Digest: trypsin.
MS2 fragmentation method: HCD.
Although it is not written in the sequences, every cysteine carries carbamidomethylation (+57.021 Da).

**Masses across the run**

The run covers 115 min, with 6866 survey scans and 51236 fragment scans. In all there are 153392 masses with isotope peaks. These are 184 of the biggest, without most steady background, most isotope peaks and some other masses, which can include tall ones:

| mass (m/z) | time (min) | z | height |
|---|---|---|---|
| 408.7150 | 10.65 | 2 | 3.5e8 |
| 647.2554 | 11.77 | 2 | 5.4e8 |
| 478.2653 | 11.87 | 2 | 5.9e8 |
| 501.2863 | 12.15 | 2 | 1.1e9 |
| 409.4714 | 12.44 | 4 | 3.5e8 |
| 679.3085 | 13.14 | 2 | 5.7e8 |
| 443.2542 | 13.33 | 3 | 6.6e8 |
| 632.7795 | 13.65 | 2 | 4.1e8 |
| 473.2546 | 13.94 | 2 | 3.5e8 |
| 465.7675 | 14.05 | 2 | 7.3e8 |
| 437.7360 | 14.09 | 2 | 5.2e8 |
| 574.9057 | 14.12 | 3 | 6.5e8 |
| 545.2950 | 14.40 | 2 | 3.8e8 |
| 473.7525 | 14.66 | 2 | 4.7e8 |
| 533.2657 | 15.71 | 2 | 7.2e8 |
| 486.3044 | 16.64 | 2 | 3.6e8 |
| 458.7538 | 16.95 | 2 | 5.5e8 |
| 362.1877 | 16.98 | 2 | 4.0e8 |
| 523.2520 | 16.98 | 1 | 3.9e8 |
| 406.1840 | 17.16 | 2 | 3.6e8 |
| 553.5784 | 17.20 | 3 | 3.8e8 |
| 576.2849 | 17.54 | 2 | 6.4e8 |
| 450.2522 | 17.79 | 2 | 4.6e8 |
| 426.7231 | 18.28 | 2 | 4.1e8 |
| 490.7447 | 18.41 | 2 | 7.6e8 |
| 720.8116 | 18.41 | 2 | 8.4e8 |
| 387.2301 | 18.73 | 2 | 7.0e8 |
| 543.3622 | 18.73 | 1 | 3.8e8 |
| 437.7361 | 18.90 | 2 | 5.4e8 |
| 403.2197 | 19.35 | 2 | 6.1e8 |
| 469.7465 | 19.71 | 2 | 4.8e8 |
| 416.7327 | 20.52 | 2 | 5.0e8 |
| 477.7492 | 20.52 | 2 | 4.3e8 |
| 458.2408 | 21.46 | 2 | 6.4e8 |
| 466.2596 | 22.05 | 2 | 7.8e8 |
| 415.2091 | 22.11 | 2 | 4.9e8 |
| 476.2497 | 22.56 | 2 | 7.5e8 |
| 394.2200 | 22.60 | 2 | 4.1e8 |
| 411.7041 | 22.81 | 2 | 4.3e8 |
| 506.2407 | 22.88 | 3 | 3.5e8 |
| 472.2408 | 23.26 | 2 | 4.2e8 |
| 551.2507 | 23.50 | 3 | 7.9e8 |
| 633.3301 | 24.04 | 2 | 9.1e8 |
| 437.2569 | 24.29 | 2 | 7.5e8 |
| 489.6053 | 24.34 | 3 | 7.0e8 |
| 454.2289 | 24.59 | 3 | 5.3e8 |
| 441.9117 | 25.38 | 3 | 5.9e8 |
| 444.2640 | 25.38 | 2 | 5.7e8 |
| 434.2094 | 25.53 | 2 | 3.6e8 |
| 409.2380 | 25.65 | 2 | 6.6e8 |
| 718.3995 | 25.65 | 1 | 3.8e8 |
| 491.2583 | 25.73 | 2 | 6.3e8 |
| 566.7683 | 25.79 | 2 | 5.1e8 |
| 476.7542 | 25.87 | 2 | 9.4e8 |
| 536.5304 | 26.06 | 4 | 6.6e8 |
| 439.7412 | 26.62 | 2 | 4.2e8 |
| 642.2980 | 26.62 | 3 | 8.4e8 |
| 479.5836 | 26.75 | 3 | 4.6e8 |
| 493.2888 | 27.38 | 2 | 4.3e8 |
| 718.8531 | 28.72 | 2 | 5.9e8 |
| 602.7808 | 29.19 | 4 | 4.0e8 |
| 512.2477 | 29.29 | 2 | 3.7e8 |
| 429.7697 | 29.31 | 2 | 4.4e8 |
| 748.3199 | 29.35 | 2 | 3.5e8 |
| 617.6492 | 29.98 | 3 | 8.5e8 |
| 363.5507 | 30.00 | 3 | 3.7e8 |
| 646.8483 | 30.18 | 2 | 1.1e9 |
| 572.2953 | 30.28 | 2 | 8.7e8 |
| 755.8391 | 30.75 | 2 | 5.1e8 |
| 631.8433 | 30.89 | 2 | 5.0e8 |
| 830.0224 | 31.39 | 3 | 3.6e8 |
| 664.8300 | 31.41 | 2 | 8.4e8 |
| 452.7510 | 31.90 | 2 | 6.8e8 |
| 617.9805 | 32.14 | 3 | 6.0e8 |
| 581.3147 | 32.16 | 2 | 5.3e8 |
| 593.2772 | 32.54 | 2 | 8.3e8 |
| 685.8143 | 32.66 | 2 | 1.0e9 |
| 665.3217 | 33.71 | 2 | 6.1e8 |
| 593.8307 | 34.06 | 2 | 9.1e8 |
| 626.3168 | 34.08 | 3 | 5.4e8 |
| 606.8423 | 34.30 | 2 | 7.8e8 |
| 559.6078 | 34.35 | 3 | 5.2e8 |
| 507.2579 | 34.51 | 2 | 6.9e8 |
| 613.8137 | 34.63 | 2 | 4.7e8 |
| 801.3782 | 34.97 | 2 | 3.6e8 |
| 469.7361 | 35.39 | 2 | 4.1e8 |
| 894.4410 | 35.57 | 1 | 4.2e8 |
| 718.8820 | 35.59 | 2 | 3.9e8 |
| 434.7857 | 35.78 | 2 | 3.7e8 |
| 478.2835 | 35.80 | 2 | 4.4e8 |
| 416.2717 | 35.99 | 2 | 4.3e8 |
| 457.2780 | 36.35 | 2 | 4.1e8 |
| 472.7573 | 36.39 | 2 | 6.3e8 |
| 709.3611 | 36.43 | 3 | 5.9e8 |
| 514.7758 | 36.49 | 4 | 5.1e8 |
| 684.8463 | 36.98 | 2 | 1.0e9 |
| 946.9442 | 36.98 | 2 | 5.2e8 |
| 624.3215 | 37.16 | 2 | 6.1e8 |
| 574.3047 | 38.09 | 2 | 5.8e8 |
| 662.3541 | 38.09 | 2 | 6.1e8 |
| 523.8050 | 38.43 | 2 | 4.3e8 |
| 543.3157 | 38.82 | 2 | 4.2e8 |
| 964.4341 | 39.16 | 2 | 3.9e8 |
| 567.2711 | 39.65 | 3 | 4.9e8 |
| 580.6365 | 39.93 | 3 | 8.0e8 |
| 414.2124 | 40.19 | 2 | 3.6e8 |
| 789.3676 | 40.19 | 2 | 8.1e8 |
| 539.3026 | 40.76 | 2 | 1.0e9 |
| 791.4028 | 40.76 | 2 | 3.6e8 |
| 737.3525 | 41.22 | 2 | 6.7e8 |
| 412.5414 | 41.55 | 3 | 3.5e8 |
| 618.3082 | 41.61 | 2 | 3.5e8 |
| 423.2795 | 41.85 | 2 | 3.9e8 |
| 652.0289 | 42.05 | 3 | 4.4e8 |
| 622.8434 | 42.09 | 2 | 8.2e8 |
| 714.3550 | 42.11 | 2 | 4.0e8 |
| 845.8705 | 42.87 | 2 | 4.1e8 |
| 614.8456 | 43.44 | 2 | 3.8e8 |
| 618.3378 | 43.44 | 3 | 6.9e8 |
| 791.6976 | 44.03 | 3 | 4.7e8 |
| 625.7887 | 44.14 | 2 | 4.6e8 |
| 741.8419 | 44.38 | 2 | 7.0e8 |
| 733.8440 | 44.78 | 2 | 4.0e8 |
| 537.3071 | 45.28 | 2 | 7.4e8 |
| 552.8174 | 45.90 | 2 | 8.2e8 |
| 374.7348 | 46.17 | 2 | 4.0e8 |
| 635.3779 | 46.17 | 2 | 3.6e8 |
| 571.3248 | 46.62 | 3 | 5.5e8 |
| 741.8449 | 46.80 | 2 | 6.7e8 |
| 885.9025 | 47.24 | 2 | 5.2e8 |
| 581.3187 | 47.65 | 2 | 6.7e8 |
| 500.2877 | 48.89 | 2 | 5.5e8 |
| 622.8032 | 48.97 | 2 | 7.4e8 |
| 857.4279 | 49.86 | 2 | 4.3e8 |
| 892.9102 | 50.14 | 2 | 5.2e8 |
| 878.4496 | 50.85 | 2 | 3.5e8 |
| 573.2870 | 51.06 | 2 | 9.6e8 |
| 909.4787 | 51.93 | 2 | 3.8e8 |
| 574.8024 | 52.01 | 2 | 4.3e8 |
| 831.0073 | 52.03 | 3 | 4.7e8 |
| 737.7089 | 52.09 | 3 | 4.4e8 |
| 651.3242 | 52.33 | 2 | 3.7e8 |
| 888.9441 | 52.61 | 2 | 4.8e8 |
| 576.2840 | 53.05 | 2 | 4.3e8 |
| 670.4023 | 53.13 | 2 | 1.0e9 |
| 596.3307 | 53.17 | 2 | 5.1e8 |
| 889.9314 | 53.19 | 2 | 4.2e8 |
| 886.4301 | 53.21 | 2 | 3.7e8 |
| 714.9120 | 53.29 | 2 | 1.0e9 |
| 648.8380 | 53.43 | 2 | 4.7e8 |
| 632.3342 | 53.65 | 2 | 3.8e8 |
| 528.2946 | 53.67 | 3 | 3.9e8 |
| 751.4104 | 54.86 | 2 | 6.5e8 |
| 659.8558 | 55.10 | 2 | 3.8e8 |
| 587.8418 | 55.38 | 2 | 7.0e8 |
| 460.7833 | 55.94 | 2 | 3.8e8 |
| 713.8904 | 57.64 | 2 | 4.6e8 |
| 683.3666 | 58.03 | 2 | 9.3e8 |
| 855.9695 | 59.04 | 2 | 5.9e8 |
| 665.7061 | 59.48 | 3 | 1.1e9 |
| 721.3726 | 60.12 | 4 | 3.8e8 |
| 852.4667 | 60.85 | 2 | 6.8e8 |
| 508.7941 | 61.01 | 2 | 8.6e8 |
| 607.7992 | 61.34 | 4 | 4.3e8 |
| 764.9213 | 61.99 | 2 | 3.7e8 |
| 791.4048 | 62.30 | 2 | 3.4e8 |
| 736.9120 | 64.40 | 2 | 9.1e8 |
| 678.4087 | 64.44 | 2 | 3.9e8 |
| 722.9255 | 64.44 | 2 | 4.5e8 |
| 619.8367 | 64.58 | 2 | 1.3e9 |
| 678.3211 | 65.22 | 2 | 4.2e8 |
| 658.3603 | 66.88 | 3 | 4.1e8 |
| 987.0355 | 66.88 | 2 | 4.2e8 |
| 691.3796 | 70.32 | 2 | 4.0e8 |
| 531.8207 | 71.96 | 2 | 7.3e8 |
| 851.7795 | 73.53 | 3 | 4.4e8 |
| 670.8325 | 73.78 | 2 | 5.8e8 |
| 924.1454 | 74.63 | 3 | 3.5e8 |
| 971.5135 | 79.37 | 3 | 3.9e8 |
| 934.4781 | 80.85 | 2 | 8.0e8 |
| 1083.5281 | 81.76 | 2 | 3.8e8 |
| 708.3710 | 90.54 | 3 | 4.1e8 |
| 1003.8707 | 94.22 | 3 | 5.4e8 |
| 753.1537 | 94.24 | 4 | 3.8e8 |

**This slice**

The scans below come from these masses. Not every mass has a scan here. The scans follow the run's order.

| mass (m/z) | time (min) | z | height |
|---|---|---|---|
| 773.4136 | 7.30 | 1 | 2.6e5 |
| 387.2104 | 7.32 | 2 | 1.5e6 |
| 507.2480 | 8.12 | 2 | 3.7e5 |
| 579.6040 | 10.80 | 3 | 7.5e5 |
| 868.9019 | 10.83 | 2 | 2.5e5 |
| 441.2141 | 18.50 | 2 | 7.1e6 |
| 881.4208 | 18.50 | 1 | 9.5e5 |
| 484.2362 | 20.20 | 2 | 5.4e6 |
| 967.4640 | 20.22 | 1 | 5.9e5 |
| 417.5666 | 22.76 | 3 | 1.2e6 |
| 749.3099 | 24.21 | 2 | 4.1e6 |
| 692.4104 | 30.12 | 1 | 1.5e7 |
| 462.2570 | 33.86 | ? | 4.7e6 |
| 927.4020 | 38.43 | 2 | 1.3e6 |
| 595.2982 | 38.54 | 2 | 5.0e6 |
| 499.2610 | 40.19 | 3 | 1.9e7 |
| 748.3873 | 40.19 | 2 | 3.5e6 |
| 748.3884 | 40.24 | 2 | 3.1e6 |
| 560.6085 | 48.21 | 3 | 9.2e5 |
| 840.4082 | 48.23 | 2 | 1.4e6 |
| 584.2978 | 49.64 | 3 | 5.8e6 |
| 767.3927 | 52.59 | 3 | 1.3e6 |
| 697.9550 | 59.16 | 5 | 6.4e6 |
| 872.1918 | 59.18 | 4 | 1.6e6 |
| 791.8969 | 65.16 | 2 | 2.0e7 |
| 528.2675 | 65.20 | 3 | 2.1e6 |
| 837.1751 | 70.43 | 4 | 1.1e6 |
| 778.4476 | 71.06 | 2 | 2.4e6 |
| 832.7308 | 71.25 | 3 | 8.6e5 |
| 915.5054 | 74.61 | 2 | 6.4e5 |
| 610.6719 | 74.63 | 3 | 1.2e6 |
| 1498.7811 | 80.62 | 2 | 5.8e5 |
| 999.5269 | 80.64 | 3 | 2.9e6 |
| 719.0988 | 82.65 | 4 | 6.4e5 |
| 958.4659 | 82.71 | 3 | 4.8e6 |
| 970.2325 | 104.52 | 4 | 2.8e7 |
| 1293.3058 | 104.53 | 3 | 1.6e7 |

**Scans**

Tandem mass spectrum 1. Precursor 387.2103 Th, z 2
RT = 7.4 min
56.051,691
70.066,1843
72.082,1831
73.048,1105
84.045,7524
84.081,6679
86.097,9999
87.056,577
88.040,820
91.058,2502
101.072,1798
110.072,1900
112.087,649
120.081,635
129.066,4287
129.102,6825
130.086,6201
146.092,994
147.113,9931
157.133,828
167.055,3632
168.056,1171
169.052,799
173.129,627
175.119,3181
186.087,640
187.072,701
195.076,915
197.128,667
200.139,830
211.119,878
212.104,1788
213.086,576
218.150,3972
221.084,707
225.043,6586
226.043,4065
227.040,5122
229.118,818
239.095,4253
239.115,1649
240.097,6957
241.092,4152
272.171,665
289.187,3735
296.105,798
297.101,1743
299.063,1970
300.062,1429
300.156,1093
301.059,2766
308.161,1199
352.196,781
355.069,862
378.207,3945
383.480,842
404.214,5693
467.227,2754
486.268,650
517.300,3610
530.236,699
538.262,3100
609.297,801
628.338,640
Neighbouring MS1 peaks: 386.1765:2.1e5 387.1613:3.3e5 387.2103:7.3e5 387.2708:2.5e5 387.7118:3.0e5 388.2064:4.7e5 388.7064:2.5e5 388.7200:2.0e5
Call: QQIDAAK
Confidence in the match: 90%
Explained peaks:
ion	m/z
Q-NH3 immonium	84.045
K-NH3 immonium	84.081
L/I immonium	86.097
D immonium	88.040
a1	101.072
y1-H2O	129.102
y1-NH3	130.086
y1	147.113
int(DA)	187.072
y2-H2O	200.139
y2	218.150
int(ID)	229.118
b2-H2O	239.115
b2-NH3	240.097
y3	289.187
int(IDA)	300.156
b3-H2O	352.196
precursor-H2O(2+)	378.207
y4	404.214
b4-H2O	467.227
y5	517.300
b5-H2O	538.262
b6-H2O	609.297

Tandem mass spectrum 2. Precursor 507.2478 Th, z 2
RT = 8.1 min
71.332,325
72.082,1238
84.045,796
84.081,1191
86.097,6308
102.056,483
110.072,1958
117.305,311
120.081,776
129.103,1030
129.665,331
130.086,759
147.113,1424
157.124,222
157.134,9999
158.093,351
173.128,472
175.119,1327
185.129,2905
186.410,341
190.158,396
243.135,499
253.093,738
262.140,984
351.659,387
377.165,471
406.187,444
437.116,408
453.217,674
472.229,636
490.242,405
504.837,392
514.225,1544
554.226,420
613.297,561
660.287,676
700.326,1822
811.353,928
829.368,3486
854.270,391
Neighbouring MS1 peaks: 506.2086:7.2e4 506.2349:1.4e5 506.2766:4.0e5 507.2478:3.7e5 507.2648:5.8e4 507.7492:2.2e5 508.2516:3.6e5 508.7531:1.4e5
Call: AIESVHDDK
Confidence in the match: 99%
Explained peaks:
ion	m/z
V immonium	72.082
E-H2O immonium	84.045
K-NH3 immonium	84.081
L/I immonium	86.097
E immonium	102.056
H immonium	110.072
y1-H2O	129.103
y1-NH3	130.086
y1	147.113
a2	157.134
b2	185.129
int(IE)	243.135
int(HD)	253.093
y2	262.140
y3	377.165
y7-H2O(2+)	406.187
y4	514.225
y5	613.297
y6	700.326
y7-H2O	811.353
y7	829.368

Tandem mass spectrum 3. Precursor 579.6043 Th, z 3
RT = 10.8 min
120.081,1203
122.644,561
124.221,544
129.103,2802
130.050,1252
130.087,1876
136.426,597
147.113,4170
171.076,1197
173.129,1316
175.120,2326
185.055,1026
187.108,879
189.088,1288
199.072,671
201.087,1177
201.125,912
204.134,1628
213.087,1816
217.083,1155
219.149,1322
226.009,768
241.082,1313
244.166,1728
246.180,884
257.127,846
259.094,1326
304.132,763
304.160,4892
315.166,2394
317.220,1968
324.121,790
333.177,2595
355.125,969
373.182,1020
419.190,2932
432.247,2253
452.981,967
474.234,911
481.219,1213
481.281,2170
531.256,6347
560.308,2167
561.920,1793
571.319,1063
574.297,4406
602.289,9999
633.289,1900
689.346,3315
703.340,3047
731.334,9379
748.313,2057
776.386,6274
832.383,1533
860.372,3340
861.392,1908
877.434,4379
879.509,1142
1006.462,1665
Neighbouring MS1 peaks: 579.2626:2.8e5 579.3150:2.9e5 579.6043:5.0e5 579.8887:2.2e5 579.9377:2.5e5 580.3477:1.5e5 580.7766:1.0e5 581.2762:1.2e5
Call: RSETGAEETSEQDAVK
Confidence in the match: 99%
Explained peaks:
ion	m/z
y1-H2O	129.103
y1-NH3	130.087
y1	147.113
int(TS-H2O)	171.076
int(TS)	189.088
int(SE-H2O)	199.072
int(AE)	201.087
int(SE)	217.083
int(EE-H2O)	241.082
y2	246.180
b5-H2O(2+)	257.127
int(EE)	259.094
y3	317.220
b3	373.182
y4	432.247
b4	474.234
b9(2+)	481.219
b5	531.256
y5	560.308
a6	574.297
b6	602.289
y6	689.346
a7	703.340
b7	731.334
y7	776.386
a8	832.383
b8	860.372
y8	877.434
y9	1006.462

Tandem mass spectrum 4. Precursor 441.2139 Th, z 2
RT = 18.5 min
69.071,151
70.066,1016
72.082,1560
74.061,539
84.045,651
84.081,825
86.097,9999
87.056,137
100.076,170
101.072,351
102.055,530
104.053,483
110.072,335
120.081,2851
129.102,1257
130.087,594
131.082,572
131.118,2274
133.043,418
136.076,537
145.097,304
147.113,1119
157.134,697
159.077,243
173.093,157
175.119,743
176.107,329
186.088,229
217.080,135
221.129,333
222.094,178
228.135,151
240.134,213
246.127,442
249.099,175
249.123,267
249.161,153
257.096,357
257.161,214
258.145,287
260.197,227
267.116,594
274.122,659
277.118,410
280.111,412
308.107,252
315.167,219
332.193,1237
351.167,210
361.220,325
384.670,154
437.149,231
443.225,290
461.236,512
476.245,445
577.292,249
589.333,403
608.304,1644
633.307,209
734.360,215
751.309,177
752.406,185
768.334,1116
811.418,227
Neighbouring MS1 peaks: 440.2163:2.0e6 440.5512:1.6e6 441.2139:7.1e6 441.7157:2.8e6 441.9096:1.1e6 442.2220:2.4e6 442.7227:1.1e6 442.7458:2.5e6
Call: LCFEGQK
Confidence in the match: 99%
Explained peaks:
ion	m/z
E-H2O immonium	84.045
K-NH3 immonium	84.081
L/I immonium	86.097
Q immonium	101.072
E immonium	102.055
F immonium	120.081
y1-H2O	129.102
y1-NH3	130.087
C(cam) immonium	133.043
y1	147.113
int(GQ)	186.088
a2	246.127
int(FE-CO)	249.123
y2-H2O	257.161
y2-NH3	258.145
b2	274.122
int(FE)	277.118
int(CF-CO)	280.111
int(CF)	308.107
y3-NH3	315.167
y3	332.193
y6(2+)	384.670
int(CFE)	437.149
y4-H2O	443.225
y4	461.236
y5	608.304
y6-NH3	751.309
y6	768.334

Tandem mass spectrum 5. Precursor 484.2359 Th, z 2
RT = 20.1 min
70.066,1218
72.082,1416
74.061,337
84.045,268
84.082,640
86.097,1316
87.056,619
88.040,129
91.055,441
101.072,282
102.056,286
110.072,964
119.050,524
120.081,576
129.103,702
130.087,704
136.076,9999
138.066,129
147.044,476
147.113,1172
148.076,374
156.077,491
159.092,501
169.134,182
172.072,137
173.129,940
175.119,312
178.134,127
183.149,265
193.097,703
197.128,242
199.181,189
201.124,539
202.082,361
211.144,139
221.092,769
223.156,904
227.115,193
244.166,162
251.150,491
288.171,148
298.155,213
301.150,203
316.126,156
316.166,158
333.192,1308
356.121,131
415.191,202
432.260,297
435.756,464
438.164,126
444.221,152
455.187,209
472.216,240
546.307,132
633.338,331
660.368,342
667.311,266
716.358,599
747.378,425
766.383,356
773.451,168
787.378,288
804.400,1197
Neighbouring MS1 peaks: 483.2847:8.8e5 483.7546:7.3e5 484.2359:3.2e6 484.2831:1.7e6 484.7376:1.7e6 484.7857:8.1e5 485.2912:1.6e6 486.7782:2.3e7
Call: YGNSNVWK
Confidence in the match: 99%
Explained peaks:
ion	m/z
V immonium	72.082
K-NH3 immonium	84.082
N immonium	87.056
y1-H2O	129.103
y1-NH3	130.087
Y immonium	136.076
y1	147.113
W immonium	159.092
int(GN)	172.072
a2	193.097
int(NS)	202.082
b2	221.092
int(SNV)	301.150
int(NSN)	316.126
y2-NH3	316.166
y2	333.192
int(NSNV)	415.191
y3	432.260
y4	546.307
y5	633.338
y6	747.378
y7-NH3	787.378
y7	804.400

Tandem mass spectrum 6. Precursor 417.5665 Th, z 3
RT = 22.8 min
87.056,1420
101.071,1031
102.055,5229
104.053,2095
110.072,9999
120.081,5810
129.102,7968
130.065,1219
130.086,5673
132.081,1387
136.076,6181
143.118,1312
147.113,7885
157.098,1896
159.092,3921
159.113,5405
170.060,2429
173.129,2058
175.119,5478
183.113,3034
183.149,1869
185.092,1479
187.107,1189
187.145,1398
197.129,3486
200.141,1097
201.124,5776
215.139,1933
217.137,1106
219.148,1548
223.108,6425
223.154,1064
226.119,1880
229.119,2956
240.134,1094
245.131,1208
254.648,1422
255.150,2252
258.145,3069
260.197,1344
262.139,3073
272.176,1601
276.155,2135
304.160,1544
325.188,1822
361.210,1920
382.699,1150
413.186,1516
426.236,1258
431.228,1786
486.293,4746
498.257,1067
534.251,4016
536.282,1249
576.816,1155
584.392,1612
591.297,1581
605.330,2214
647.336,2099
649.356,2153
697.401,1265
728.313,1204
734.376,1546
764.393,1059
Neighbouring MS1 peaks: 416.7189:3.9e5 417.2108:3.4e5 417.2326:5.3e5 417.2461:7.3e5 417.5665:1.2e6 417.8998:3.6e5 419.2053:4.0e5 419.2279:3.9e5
Call: PSLTHVEPIEK picked at isotope +1
Confidence in the match: 99%
Explained peaks:
ion	m/z
E immonium	102.055
H immonium	110.072
y1-H2O	129.102
y1-NH3	130.086
y1	147.113
a2	157.098
b2	185.092
y2-H2O	258.145
y2	276.155
b7(2+)	382.699
y7(2+)	426.236
b8(2+)	431.228
y4	486.293
b5	536.282
y10(2+)	576.816
b7	764.393

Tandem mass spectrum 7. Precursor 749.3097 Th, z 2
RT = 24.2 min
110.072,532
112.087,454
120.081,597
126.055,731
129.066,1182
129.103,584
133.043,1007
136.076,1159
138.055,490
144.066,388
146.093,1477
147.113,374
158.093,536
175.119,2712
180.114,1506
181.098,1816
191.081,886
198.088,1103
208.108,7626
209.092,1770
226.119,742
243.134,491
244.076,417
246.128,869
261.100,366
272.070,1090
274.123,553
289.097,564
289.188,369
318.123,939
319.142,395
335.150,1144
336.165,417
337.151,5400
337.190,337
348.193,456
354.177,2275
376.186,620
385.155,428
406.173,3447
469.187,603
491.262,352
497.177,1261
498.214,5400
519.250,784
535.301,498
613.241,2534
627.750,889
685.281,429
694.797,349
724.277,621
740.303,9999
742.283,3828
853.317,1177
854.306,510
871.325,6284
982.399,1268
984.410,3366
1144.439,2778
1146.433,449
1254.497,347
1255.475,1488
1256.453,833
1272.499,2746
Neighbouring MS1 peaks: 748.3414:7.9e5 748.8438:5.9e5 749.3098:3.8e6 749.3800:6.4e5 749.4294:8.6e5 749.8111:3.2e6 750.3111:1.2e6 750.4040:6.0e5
Call: QPQCLEEDYCR
Confidence in the match: 99%
Explained peaks:
ion	m/z
R-NH3 immonium	112.087
C(cam) immonium	133.043
Y immonium	136.076
y1-NH3	158.093
y1	175.119
b2-H2O	208.108
b2-NH3	209.092
b2	226.119
int(LE)	243.134
int(CL-CO)	246.128
int(QC-CO)	261.100
int(CL)	274.123
int(QC)	289.097
y2-NH3	318.123
y2	335.150
b3-H2O	336.165
b3-NH3	337.151
b3	354.177
b4-NH3	497.177
y3	498.214
y4	613.241
y9-H2O(2+)	627.750
y10(2+)	685.281
y5-H2O	724.277
precursor-H2O(2+)	740.303
y5	742.283
y6-H2O	853.317
y6-NH3	854.306
y6	871.325
b8-H2O	982.399
y7	984.410
y8	1144.439
b9-NH3	1146.433
y9-H2O	1254.497
y9-NH3	1255.475
y9	1272.499

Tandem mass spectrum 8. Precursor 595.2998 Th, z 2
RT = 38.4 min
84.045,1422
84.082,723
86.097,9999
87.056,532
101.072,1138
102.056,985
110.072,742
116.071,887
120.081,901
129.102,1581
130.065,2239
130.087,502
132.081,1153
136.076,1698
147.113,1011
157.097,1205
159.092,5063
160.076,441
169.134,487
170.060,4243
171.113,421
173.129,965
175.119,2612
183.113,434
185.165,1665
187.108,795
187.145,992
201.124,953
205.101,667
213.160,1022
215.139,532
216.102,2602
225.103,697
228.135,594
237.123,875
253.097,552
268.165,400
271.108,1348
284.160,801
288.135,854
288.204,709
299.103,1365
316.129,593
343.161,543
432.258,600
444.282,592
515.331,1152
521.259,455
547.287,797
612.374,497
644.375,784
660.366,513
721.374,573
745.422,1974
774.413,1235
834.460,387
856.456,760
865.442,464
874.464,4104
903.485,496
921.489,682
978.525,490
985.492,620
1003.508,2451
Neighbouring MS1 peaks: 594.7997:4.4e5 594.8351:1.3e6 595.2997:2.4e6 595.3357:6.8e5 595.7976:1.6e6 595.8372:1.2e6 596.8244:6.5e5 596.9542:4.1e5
Call: WEETENLIR
Confidence in the match: 99%
Explained peaks:
ion	m/z
E-H2O immonium	84.045
L/I immonium	86.097
N immonium	87.056
E immonium	102.056
W immonium	159.092
y1	175.119
a2	288.135
y2	288.204
b2	316.129
y4	515.331
y5	644.375
y6	745.422
y7-H2O	856.456
y7	874.464
y8-H2O	985.492
y8	1003.508
Looks chimeric with: LSTLNIDSAVR (2+, m/z 594.83): b2 201.124, y4 432.258, y5 547.287, y6 660.366, y7 774.413

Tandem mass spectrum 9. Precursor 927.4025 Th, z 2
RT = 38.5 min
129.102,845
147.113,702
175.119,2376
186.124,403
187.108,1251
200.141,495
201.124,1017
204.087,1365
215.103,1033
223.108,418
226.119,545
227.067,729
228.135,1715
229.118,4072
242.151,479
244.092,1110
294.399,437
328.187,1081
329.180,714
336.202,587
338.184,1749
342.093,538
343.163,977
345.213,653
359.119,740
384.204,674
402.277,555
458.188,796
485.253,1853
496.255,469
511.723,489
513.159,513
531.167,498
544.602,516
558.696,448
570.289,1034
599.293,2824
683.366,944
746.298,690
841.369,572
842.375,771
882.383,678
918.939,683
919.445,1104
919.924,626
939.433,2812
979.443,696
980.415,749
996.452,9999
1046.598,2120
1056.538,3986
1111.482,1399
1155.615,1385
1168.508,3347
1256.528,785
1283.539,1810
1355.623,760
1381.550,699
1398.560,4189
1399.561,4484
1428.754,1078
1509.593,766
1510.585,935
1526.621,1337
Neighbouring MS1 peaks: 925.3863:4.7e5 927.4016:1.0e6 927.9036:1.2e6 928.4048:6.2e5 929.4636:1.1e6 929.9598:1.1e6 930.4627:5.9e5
Call: IDVQDDGDGPNENFYR
Confidence in the match: 99%
Explained peaks:
ion	m/z
y1	175.119
int(DV-CO)	187.108
int(VQ-CO)	200.141
a2	201.124
int(DV)	215.103
int(VQ)	228.135
b2	229.118
int(QD)	244.092
b3	328.187
y2	338.184
int(DVQ)	343.163
int(QDD)	359.119
int(DVQD)	458.188
y3	485.253
y4	599.293
y6	842.375
y7	939.433
y8	996.452
y9	1111.482
y10	1168.508
y11	1283.539
y12	1398.560
y12 13C	1399.561
y13-NH3	1509.593
y13-NH3 13C	1510.585
y13	1526.621

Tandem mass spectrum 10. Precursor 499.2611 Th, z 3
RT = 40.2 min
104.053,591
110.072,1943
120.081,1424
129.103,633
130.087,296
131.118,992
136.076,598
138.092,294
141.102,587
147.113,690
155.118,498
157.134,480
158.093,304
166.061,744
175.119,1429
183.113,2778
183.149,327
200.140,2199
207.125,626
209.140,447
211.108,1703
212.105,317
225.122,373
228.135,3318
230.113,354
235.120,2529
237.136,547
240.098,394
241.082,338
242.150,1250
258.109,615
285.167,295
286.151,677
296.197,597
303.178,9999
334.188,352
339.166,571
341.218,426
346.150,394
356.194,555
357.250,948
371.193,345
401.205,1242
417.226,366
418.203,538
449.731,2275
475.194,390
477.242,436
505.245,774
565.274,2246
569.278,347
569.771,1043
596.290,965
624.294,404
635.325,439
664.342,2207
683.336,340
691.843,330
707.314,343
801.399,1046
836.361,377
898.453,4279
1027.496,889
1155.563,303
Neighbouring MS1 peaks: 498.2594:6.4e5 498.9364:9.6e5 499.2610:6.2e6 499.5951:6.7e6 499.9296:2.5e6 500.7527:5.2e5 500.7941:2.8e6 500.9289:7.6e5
Call: LNLQEPHVFDQR
Confidence in the match: 99%
Explained peaks:
ion	m/z
H immonium	110.072
F immonium	120.081
y1-NH3	158.093
y1	175.119
a2	200.140
int(PH-CO)	207.125
int(HV-CO)	209.140
b2-NH3	211.108
b2	228.135
int(QE-CO)	230.113
int(PH)	235.120
int(HV)	237.136
int(QE-H2O)	240.098
int(LQ)	242.150
int(QE)	258.109
y2-H2O	285.167
y2-NH3	286.151
y2	303.178
int(PHV)	334.188
b3	341.218
int(NLQ)	356.194
int(LQE)	371.193
y6(2+)	401.205
y3	418.203
y7(2+)	449.731
y8-H2O(2+)	505.245
y4	565.274
y9-H2O(2+)	569.278
y9-NH3(2+)	569.771
y5	664.342
y11-NH3(2+)	683.336
y11(2+)	691.843
y6	801.399
y7	898.453
y8	1027.496
y9	1155.563

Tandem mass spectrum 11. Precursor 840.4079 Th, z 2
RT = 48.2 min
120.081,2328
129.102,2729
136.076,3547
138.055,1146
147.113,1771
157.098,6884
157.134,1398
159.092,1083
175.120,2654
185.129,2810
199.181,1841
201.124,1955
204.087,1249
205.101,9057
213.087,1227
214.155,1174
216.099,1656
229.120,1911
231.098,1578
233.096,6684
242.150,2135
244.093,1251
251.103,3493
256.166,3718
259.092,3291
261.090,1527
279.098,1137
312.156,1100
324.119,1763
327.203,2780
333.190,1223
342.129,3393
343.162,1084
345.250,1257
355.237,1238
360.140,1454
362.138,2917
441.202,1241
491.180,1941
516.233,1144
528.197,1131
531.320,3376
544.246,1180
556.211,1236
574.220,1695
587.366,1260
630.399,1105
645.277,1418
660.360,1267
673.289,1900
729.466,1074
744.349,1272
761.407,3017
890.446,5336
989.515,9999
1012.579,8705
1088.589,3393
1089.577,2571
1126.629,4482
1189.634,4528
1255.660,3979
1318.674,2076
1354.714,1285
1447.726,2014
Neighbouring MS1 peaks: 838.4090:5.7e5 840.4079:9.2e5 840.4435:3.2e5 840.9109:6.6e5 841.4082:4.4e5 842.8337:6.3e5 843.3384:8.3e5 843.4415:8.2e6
Call: TMEETVVETEGEVVK
Confidence in the match: 99%
Explained peaks:
ion	m/z
y1-H2O	129.102
y1	147.113
a2	205.101
b2	233.096
int(EET-H2O)	342.129
y3	345.250
int(EET)	360.140
b3	362.138
b4	491.180
y5	531.320
b5-H2O	574.220
y6	660.360
b6-H2O	673.289
y7	761.407
y8	890.446
y9	989.515
y10	1088.589
y11	1189.634
y12	1318.674
y13	1447.726

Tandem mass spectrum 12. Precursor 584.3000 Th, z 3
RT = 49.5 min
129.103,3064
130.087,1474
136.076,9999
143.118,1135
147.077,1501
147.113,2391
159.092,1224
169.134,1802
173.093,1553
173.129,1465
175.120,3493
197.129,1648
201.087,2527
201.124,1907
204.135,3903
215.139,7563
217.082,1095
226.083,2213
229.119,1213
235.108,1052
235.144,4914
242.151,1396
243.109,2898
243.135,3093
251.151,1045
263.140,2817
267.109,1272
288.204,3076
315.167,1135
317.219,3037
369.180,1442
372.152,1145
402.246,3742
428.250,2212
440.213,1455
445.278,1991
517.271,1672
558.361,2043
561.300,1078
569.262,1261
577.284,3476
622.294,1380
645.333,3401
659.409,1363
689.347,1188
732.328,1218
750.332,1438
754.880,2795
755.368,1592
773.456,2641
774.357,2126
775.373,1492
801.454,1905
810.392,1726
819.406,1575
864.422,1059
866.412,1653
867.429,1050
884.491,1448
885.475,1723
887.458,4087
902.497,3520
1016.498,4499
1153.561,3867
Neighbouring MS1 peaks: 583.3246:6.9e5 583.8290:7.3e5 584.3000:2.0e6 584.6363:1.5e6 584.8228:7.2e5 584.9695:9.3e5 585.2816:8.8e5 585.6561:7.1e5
Call: LENQLHELEQDLNR
Confidence in the match: 98%
Explained peaks:
ion	m/z
y1	175.120
a2	215.139
b2	243.135
int(ENQ)	372.152
y3	402.246
y4	517.271
y9(2+)	577.284
y5	645.333
y11-NH3(2+)	689.347
y12(2+)	754.880
y13-H2O(2+)	810.392
y13(2+)	819.406
b7	864.422
y7	887.458
y8	1016.498
y9	1153.561
Looks chimeric with: VYAEADTVENTLQLGK (3+, m/z 584.30): y1 147.113, y2 204.135, b2 263.140, y3 317.219, y4 445.278, y5 558.361, y6 659.409, b7 750.332, y7 773.456, y8 902.497

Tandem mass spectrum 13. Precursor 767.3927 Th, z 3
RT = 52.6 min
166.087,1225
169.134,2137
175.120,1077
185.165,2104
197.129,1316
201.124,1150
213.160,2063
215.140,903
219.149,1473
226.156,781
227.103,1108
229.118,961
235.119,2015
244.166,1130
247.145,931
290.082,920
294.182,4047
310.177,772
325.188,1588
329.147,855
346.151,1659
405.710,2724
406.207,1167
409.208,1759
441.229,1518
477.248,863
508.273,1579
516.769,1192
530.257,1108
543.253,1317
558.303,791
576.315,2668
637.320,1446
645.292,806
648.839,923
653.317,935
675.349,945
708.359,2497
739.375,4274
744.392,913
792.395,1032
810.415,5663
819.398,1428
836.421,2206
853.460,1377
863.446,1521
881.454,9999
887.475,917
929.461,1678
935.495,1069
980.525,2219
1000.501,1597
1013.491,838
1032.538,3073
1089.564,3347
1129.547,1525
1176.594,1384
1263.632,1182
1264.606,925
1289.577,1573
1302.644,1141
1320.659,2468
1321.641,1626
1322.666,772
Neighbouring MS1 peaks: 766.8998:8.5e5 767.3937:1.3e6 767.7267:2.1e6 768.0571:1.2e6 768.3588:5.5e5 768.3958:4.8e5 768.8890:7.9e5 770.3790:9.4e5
Call: HPELVYAAVGSSGPVQAEVDFK
Confidence in the match: 99%
Explained peaks:
ion	m/z
int(PV-CO)	169.134
int(LV-CO)	185.165
int(PV)	197.129
int(EV-CO)	201.124
int(LV)	213.160
int(PE)	227.103
int(EV)	229.118
b2	235.119
y2	294.182
int(PVQ)	325.188
int(QAE)	329.147
b3-H2O	346.151
b7(2+)	405.710
y3	409.208
b8(2+)	441.229
b4	477.248
y4	508.273
y9(2+)	516.769
b5-H2O	558.303
b5	576.315
y5	637.320
y6	708.359
b6	739.375
b7-H2O	792.395
b7	810.415
y7-NH3	819.398
y7	836.421
a8	853.460
b8-H2O	863.446
b8	881.454
y8	935.495
b9	980.525
y9	1032.538
y10	1089.564
y11	1176.594
y12	1263.632
y13-H2O	1302.644
y13	1320.659

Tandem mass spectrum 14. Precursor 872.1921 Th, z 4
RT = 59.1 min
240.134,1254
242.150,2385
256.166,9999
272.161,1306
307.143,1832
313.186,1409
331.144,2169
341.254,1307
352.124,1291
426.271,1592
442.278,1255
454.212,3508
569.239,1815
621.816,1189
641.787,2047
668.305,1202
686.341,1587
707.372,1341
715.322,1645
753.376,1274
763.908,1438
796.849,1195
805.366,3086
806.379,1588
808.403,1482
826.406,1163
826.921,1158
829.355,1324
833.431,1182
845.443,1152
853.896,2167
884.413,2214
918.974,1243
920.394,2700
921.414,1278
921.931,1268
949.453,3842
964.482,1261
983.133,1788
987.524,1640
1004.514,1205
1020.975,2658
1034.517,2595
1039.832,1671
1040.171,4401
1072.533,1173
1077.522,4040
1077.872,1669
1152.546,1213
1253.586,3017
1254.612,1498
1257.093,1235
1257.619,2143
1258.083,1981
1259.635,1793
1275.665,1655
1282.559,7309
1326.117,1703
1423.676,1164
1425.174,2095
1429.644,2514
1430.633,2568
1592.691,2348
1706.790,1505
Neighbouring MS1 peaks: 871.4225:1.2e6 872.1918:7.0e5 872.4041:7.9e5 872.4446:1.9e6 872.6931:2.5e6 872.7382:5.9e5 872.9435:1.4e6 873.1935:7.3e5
Call: ALALGLTPVHNSQVELHLYFPQHDHVDFCK
Confidence in the match: 99%
Explained peaks:
ion	m/z
int(ALG)	242.150
b3	256.166
int(GLT)	272.161
y2	307.143
b5	426.271
y3	454.212
y4	569.239
y10(2+)	641.787
y5	668.305
y11(2+)	715.322
y12(2+)	796.849
y6	805.366
y27(4+)	808.403
y7	920.394
y14(2+)	921.931
y23(3+)	949.453
y24(3+)	983.133
y26(3+)	1039.832
y26(3+) 13C	1040.171
y27(3+)	1077.522
y20(2+)	1257.093
y10	1282.559
y23(2+)	1423.676
y11	1429.644
y12	1592.691

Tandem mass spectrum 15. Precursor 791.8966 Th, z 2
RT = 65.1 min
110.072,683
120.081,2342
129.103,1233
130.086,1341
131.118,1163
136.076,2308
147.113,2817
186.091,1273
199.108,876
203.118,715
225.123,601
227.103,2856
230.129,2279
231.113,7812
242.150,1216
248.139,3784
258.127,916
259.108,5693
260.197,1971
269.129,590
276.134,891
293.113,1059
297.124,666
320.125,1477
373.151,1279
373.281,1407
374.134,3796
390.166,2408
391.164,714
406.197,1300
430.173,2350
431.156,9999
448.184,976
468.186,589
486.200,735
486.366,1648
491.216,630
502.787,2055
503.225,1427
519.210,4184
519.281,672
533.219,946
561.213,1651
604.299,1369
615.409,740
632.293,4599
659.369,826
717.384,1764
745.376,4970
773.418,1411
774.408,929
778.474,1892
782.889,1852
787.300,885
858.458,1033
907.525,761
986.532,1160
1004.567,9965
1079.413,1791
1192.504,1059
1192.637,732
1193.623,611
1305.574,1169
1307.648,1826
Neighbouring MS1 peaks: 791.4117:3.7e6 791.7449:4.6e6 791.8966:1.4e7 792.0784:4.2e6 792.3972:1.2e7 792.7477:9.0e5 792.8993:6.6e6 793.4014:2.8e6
Call: QFN(deam)GMPEYELLIK
Confidence in the match: 99%
Explained peaks:
ion	m/z
F immonium	120.081
y1-H2O	129.103
y1-NH3	130.086
Y immonium	136.076
y1	147.113
int(PE-CO)	199.108
int(PE)	227.103
a2	248.139
b2-H2O	258.127
b2-NH3	259.108
y2	260.197
b2	276.134
int(EY)	293.113
int(FN(deam)G)	320.125
b3-H2O	373.151
y3	373.281
b3-NH3	374.134
int(PEY)	390.166
b3	391.164
int(YEL)	406.197
b4-H2O	430.173
b4-NH3	431.156
b4	448.184
y4	486.366
y8(2+)	502.787
int(PEYE)	519.210
int(YELL)	519.281
b5-H2O	561.213
y5	615.409
int(PEYEL)	632.293
int(PEYELL)	745.376
y6	778.474
precursor-H2O(2+)	782.889
b7-H2O	787.300
y7	907.525
y8	1004.567
b9-H2O	1079.413
b10-H2O	1192.504
y10	1192.637
b11-H2O	1305.574
y11	1307.648

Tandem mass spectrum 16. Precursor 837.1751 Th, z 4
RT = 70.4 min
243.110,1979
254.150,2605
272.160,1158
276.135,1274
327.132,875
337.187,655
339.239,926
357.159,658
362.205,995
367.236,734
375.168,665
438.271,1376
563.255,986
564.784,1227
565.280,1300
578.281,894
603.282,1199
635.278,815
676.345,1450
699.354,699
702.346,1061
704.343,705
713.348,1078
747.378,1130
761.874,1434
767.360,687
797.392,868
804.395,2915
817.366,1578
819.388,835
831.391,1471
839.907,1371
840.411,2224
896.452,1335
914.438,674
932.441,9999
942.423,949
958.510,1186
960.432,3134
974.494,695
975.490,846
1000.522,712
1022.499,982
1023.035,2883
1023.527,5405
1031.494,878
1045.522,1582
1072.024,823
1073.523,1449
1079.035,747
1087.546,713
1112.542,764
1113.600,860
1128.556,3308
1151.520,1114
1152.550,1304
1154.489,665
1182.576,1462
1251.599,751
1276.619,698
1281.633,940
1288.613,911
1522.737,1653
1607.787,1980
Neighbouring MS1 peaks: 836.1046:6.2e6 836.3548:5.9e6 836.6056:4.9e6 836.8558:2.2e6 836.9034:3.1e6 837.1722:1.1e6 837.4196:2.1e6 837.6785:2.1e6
Call: CTIVEVEEIVEPGVIAPNDVHIPSIYCHR
Confidence in the match: 99%
Explained peaks:
ion	m/z
int(PGV)	254.150
int(PND)	327.132
b3-H2O	357.159
int(PGVI)	367.236
b3	375.168
int(PGVIA)	438.271
int(PNDVH)	563.255
b5	603.282
y4	635.278
int(PNDVHI)	676.345
b6	702.346
y13(2+)	804.395
y6-H2O	817.366
b7	831.391
y14(2+)	839.907
y14(2+) 13C	840.411
y15(2+)	896.452
y7-H2O	914.438
y7	932.441
b8-H2O	942.423
b8	960.432
y17(2+)	974.494
y18(2+)	1023.035
y8	1045.522
b9	1073.523
y19-NH3(2+)	1079.035
y19(2+)	1087.546
y20-NH3(2+)	1128.556
y9	1182.576
y10	1281.633
y13	1607.787

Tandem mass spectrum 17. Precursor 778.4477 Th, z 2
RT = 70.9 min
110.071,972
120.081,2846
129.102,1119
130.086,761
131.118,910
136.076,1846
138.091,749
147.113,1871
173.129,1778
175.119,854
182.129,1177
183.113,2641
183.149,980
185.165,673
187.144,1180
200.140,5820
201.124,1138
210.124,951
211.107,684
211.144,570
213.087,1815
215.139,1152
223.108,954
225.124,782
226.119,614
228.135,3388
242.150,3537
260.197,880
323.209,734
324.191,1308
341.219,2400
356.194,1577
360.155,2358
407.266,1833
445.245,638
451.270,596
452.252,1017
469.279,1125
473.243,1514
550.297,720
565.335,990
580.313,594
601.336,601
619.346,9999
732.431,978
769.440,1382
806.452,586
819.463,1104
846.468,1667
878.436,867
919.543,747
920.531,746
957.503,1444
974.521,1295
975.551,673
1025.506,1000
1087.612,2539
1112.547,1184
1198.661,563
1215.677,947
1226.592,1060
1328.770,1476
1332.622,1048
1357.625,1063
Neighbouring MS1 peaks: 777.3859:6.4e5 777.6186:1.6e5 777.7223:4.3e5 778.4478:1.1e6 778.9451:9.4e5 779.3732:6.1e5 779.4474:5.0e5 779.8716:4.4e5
Call: QVLQLQNIPDFLK
Confidence in the match: 99%
Explained peaks:
ion	m/z
F immonium	120.081
y1-H2O	129.102
y1-NH3	130.086
y1	147.113
int(IP-CO)	183.149
a2	200.140
b2-H2O	210.124
b2-NH3	211.107
int(IP)	211.144
int(PD)	213.087
b2	228.135
int(LQ)	242.150
y2	260.197
b3-H2O	323.209
b3-NH3	324.191
b3	341.219
int(LQN)	356.194
int(PDF)	360.155
y3	407.266
b4-H2O	451.270
b4-NH3	452.252
b4	469.279
int(IPDF)	473.243
b5-NH3	565.335
y5-H2O	601.336
y5	619.346
y6	732.431
precursor-H2O(2+)	769.440
b7-H2O	806.452
y7	846.468
b8-H2O	919.543
b8-NH3	920.531
y8-NH3	957.503
y8	974.521
y9	1087.612
y10-NH3	1198.661
y10	1215.677
y11	1328.770

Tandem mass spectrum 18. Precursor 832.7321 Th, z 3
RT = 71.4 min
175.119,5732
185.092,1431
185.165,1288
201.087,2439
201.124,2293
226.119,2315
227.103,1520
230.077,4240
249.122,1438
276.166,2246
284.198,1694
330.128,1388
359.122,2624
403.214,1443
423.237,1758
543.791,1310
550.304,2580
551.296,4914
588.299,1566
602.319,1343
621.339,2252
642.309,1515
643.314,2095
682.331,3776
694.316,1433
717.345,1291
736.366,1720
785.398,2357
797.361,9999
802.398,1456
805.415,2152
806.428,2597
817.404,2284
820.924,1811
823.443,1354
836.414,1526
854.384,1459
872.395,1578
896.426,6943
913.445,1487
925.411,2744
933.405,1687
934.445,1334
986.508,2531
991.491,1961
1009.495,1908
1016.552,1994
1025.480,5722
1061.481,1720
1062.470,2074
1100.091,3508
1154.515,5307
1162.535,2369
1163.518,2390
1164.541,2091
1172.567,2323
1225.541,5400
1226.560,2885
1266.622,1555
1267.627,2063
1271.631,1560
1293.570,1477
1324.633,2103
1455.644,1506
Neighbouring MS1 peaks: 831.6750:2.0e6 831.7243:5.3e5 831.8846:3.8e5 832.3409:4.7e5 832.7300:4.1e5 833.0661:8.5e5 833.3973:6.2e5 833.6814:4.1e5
Call: GEPAGPQVATTYVAEEVDMQFTR
Confidence in the match: 99%
Explained peaks:
ion	m/z
y1	175.119
int(AE)	201.087
int(PQ)	226.119
int(EP)	227.103
int(FT)	249.122
y2	276.166
int(AEE)	330.128
y3	423.237
y4	551.296
y5	682.331
b8	736.366
y6	797.361
y15-NH3(2+)	872.395
y7	896.426
b11-H2O	991.491
b11	1009.495
y8	1025.480
y9	1154.515
b12	1172.567
y10	1225.541
b13	1271.631
y11	1324.633

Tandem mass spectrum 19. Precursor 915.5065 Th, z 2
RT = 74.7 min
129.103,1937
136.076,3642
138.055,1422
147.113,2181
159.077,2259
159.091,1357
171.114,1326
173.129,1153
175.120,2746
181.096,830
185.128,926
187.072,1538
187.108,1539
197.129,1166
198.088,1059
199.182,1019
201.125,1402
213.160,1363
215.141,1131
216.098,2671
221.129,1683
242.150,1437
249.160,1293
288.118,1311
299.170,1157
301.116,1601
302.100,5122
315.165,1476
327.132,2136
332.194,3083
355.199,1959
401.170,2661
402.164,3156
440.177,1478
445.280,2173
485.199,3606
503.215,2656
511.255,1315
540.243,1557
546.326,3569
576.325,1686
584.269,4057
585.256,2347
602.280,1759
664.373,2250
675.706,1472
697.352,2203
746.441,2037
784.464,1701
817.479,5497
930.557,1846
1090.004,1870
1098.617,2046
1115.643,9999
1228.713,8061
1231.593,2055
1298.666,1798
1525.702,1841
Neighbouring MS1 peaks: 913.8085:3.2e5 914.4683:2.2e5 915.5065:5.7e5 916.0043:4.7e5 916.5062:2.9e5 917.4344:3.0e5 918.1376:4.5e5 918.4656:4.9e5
Call: TGENTVIGQIASLTLGQK
Confidence in the match: 99%
Explained peaks:
ion	m/z
y1-H2O	129.103
y1	147.113
b2	159.077
int(IG)	171.114
int(TV-CO)	173.129
int(IA)	185.128
int(GE)	187.072
int(LT-H2O)	197.129
int(NT-H2O)	198.088
int(TV)	201.125
int(VI)	213.160
int(LT)	215.141
int(NT)	216.098
int(QI)	242.150
b3	288.118
int(IGQ)	299.170
int(GEN)	301.116
y3-NH3	315.165
y3	332.194
b4	402.164
y4	445.280
b5-H2O	485.199
b5	503.215
y5	546.326
b6-H2O	584.269
b6-NH3	585.256
b6	602.280
b7-H2O	697.352
y7	746.441
y8	817.479
y9	930.557
y11-NH3	1098.617
y11	1115.643

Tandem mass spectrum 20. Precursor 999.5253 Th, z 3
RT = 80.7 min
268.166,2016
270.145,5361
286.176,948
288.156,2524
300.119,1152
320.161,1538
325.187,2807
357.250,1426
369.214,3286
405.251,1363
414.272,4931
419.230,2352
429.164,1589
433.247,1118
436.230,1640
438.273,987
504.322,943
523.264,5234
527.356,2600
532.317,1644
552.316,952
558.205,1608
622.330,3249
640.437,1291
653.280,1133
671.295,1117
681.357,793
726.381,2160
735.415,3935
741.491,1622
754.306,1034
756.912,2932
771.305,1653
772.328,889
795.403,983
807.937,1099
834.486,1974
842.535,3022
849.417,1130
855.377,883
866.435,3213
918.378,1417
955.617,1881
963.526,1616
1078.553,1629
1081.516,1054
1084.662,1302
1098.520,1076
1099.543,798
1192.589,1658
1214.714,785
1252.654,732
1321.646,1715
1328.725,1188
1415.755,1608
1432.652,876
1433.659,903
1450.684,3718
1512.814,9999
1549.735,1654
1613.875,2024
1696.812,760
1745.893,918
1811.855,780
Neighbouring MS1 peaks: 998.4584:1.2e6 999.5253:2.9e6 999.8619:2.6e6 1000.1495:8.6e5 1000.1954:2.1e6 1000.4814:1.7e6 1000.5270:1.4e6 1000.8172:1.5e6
Call: TVSVPVQLNENAMTPSDEELTTLLGPLK
Confidence in the match: 99%
Explained peaks:
ion	m/z
int(LGP)	268.166
b3-H2O	270.145
b3	288.156
int(PSD)	300.119
int(PVQ)	325.187
y3	357.250
b4-H2O	369.214
y4	414.272
int(PSDE)	429.164
int(PVQL)	438.273
y5	527.356
int(PVQLN)	552.316
int(PSDEE)	558.205
y6	640.437
int(PVQLNE)	681.357
y7	741.491
y14(2+)	756.912
y8	842.535
y9	955.617
y10	1084.662
b12	1252.654
y12	1328.725
y13	1415.755
y14	1512.814
y15	1613.875
Looks chimeric with: ITAFVPNDGCLNFVEENDEVLVSGFGR (3+, m/z 1000.15): b3 286.176, b4 433.247, y4 436.230, y5 523.264, b5 532.317, y6 622.330, y7 735.415, y8 834.486, y9 963.526, y10 1078.553, y11 1192.589, y12 1321.646, y13 1450.684, y15 1696.812

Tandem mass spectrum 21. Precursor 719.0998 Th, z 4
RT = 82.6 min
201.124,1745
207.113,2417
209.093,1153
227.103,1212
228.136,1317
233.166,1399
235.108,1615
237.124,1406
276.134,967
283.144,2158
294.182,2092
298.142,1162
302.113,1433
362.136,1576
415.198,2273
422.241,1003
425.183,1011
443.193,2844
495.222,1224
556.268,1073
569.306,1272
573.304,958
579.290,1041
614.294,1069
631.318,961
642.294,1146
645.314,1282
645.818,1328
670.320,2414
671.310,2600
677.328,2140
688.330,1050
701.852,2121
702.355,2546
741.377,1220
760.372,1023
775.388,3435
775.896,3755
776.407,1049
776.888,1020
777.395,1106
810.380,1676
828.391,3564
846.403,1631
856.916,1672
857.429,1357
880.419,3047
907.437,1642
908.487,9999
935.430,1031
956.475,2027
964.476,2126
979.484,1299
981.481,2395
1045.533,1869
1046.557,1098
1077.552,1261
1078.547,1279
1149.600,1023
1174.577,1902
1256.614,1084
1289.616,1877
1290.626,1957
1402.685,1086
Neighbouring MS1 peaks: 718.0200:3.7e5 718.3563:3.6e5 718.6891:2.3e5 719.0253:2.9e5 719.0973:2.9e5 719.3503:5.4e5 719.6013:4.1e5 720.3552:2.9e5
Call: QPSFLDASVDTYFIDEHPELFQFK
Confidence in the match: 99%
Explained peaks:
ion	m/z
int(SF-CO)	207.113
b2-NH3	209.093
int(PE)	227.103
int(SF)	235.108
int(FQ)	276.134
y2	294.182
y3	422.241
b4-NH3	443.193
int(IDEH)	495.222
b5-NH3	556.268
y4	569.306
b5	573.304
y9-NH3(2+)	579.290
y10(2+)	645.314
y10(2+) 13C	645.818
b6-H2O	670.320
b6-NH3	671.310
b6	688.330
y11(2+)	701.852
y11(2+) 13C	702.355
y12(2+)	775.388
y12(2+) 13C	775.896
b8-H2O	828.391
b8	846.403
y13(2+)	856.916
y14(2+)	907.437
y7	908.487
y8	1045.533
y9	1174.577
y10	1289.616
y10 13C	1290.626
y11	1402.685

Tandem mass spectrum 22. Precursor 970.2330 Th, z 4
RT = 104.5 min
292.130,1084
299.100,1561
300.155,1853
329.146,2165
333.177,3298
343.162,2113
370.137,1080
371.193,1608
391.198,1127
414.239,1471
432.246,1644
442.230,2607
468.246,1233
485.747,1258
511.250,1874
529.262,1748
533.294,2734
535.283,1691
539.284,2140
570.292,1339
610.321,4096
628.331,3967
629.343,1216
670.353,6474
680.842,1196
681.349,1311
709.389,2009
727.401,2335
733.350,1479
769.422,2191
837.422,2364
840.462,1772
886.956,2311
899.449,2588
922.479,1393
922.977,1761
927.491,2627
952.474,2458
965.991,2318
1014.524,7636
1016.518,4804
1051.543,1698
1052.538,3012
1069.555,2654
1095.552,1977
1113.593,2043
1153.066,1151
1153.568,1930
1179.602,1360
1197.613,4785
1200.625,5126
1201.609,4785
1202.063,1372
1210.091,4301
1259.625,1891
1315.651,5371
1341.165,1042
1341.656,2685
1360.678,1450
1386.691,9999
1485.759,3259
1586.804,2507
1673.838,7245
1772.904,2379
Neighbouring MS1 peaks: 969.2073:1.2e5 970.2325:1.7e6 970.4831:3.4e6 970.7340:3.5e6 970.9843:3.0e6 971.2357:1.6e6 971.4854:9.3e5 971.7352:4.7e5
Call: LEGAASVVGDAVQYVNDSATSAVSTVADSVSSAVHTVGEK
Confidence in the match: 99%
Explained peaks:
ion	m/z
int(QY)	292.130
b3	300.155
int(VND)	329.146
y3	333.177
int(VGDA)	343.162
b4	371.193
int(VQY)	391.198
y4-H2O	414.239
y4	432.246
b5	442.230
b6-H2O	511.250
b6	529.262
y5	533.294
b7-H2O	610.321
b7	628.331
y6	670.353
b8-H2O	709.389
b8	727.401
y7	769.422
y17(2+)	837.422
y8	840.462
y18(2+)	886.956
b10	899.449
y19(2+)	922.479
y19(2+) 13C	922.977
y9	927.491
b11-H2O	952.474
y20(2+)	965.991
y10	1014.524
y21(2+)	1016.518
b12-H2O	1051.543
b12	1069.555
y23(2+)	1095.552
y11	1113.593
y24(2+)	1153.066
y24(2+) 13C	1153.568
b13-H2O	1179.602
b13	1197.613
y12	1200.625
y25(2+)	1210.091
y26(2+)	1259.625
y13	1315.651
b14	1360.678
y14	1386.691
y15	1485.759
y16	1586.804
y17	1673.838
y18	1772.904

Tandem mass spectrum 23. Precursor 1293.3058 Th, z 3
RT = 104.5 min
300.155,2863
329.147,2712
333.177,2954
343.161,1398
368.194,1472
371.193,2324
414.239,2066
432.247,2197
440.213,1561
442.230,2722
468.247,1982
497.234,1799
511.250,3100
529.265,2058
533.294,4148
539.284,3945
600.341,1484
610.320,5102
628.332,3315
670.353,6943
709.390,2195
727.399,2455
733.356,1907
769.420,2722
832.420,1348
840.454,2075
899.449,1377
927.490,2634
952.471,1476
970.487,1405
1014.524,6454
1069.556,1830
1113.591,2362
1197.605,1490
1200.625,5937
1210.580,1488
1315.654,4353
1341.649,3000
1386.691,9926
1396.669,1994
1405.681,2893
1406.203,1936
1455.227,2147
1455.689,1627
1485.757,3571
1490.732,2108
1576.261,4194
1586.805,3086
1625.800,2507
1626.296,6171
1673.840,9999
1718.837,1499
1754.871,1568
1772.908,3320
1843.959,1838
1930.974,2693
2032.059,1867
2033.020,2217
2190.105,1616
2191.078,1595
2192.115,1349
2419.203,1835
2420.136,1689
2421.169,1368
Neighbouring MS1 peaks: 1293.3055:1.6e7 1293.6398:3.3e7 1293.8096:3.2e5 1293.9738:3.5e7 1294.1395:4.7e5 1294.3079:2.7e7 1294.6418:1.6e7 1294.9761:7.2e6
Same neutral mass as scan 22, in a different charge state and at about the same time. Recurring here: that scan's y11, y12, y13, y14, y15, y16, y17 and y18.
Call: LEGAASVVGDAVQYVNDSATSAVSTVADSVSSAVHTVGEK
Confidence in the match: 99%
Explained peaks:
ion	m/z
b3	300.155
int(VND)	329.147
y3	333.177
int(VGDA)	343.161
b4	371.193
y4-H2O	414.239
y4	432.247
b5	442.230
b6-H2O	511.250
b6	529.265
y5	533.294
a7	600.341
b7-H2O	610.320
b7	628.332
y6	670.353
b8-H2O	709.390
b8	727.399
y7	769.420
y8	840.454
b10	899.449
y9	927.490
b11-H2O	952.471
b11	970.487
y10	1014.524
b12	1069.556
y11	1113.591
b13	1197.605
y12	1200.625
y13	1315.654
y14	1386.691
y28-NH3(2+)	1396.669
y15	1485.757
y32(2+)	1576.261
y16	1586.805
y33(2+)	1625.800
y33(2+) 13C	1626.296
y17	1673.840
y35(2+)	1718.837
y18	1772.908
y19	1843.959
y20	1930.974
y23	2190.105

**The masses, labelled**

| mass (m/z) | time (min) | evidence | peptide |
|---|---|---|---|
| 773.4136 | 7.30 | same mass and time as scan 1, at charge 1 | QQIDAAK |
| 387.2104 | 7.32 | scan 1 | QQIDAAK |
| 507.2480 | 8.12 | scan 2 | AIESVHDDK |
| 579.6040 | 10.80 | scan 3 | RSETGAEETSEQDAVK |
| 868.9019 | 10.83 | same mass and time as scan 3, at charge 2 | RSETGAEETSEQDAVK |
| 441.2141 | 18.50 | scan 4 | LCFEGQK |
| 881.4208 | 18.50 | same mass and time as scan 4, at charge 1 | LCFEGQK |
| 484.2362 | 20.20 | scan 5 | YGNSNVWK |
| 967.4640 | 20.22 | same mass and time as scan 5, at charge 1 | YGNSNVWK |
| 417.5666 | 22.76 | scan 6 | PSLTHVEPIEK picked at isotope +1 |
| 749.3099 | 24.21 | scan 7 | QPQCLEEDYCR |
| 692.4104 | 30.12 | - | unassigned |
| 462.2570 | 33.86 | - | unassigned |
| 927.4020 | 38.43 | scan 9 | IDVQDDGDGPNENFYR |
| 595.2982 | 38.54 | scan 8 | WEETENLIR |
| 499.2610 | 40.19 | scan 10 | LNLQEPHVFDQR |
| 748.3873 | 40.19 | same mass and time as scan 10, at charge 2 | LNLQEPHVFDQR |
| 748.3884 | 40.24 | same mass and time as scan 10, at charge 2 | LNLQEPHVFDQR |
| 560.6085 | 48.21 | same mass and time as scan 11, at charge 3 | TMEETVVETEGEVVK |
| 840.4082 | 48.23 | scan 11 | TMEETVVETEGEVVK |
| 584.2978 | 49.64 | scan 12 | LENQLHELEQDLNR |
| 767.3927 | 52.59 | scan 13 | HPELVYAAVGSSGPVQAEVDFK |
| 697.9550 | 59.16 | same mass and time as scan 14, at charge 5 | ALALGLTPVHNSQVELHLYFPQHDHVDFCK |
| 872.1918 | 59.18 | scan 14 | ALALGLTPVHNSQVELHLYFPQHDHVDFCK |
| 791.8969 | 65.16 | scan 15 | QFN(deam)GMPEYELLIK |
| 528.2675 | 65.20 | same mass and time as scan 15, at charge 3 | QFN(deam)GMPEYELLIK |
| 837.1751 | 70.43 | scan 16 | CTIVEVEEIVEPGVIAPNDVHIPSIYCHR |
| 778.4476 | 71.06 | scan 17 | QVLQLQNIPDFLK |
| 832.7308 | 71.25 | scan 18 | GEPAGPQVATTYVAEEVDMQFTR |
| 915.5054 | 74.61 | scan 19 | TGENTVIGQIASLTLGQK |
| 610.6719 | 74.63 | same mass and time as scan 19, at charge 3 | TGENTVIGQIASLTLGQK |
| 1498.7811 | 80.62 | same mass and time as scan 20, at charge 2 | TVSVPVQLNENAMTPSDEELTTLLGPLK |
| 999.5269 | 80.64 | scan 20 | TVSVPVQLNENAMTPSDEELTTLLGPLK |
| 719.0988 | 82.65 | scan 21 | QPSFLDASVDTYFIDEHPELFQFK |
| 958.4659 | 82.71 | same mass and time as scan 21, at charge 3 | QPSFLDASVDTYFIDEHPELFQFK |
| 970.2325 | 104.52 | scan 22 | LEGAASVVGDAVQYVNDSATSAVSTVADSVSSAVHTVGEK |
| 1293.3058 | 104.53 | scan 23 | LEGAASVVGDAVQYVNDSATSAVSTVADSVSSAVHTVGEK |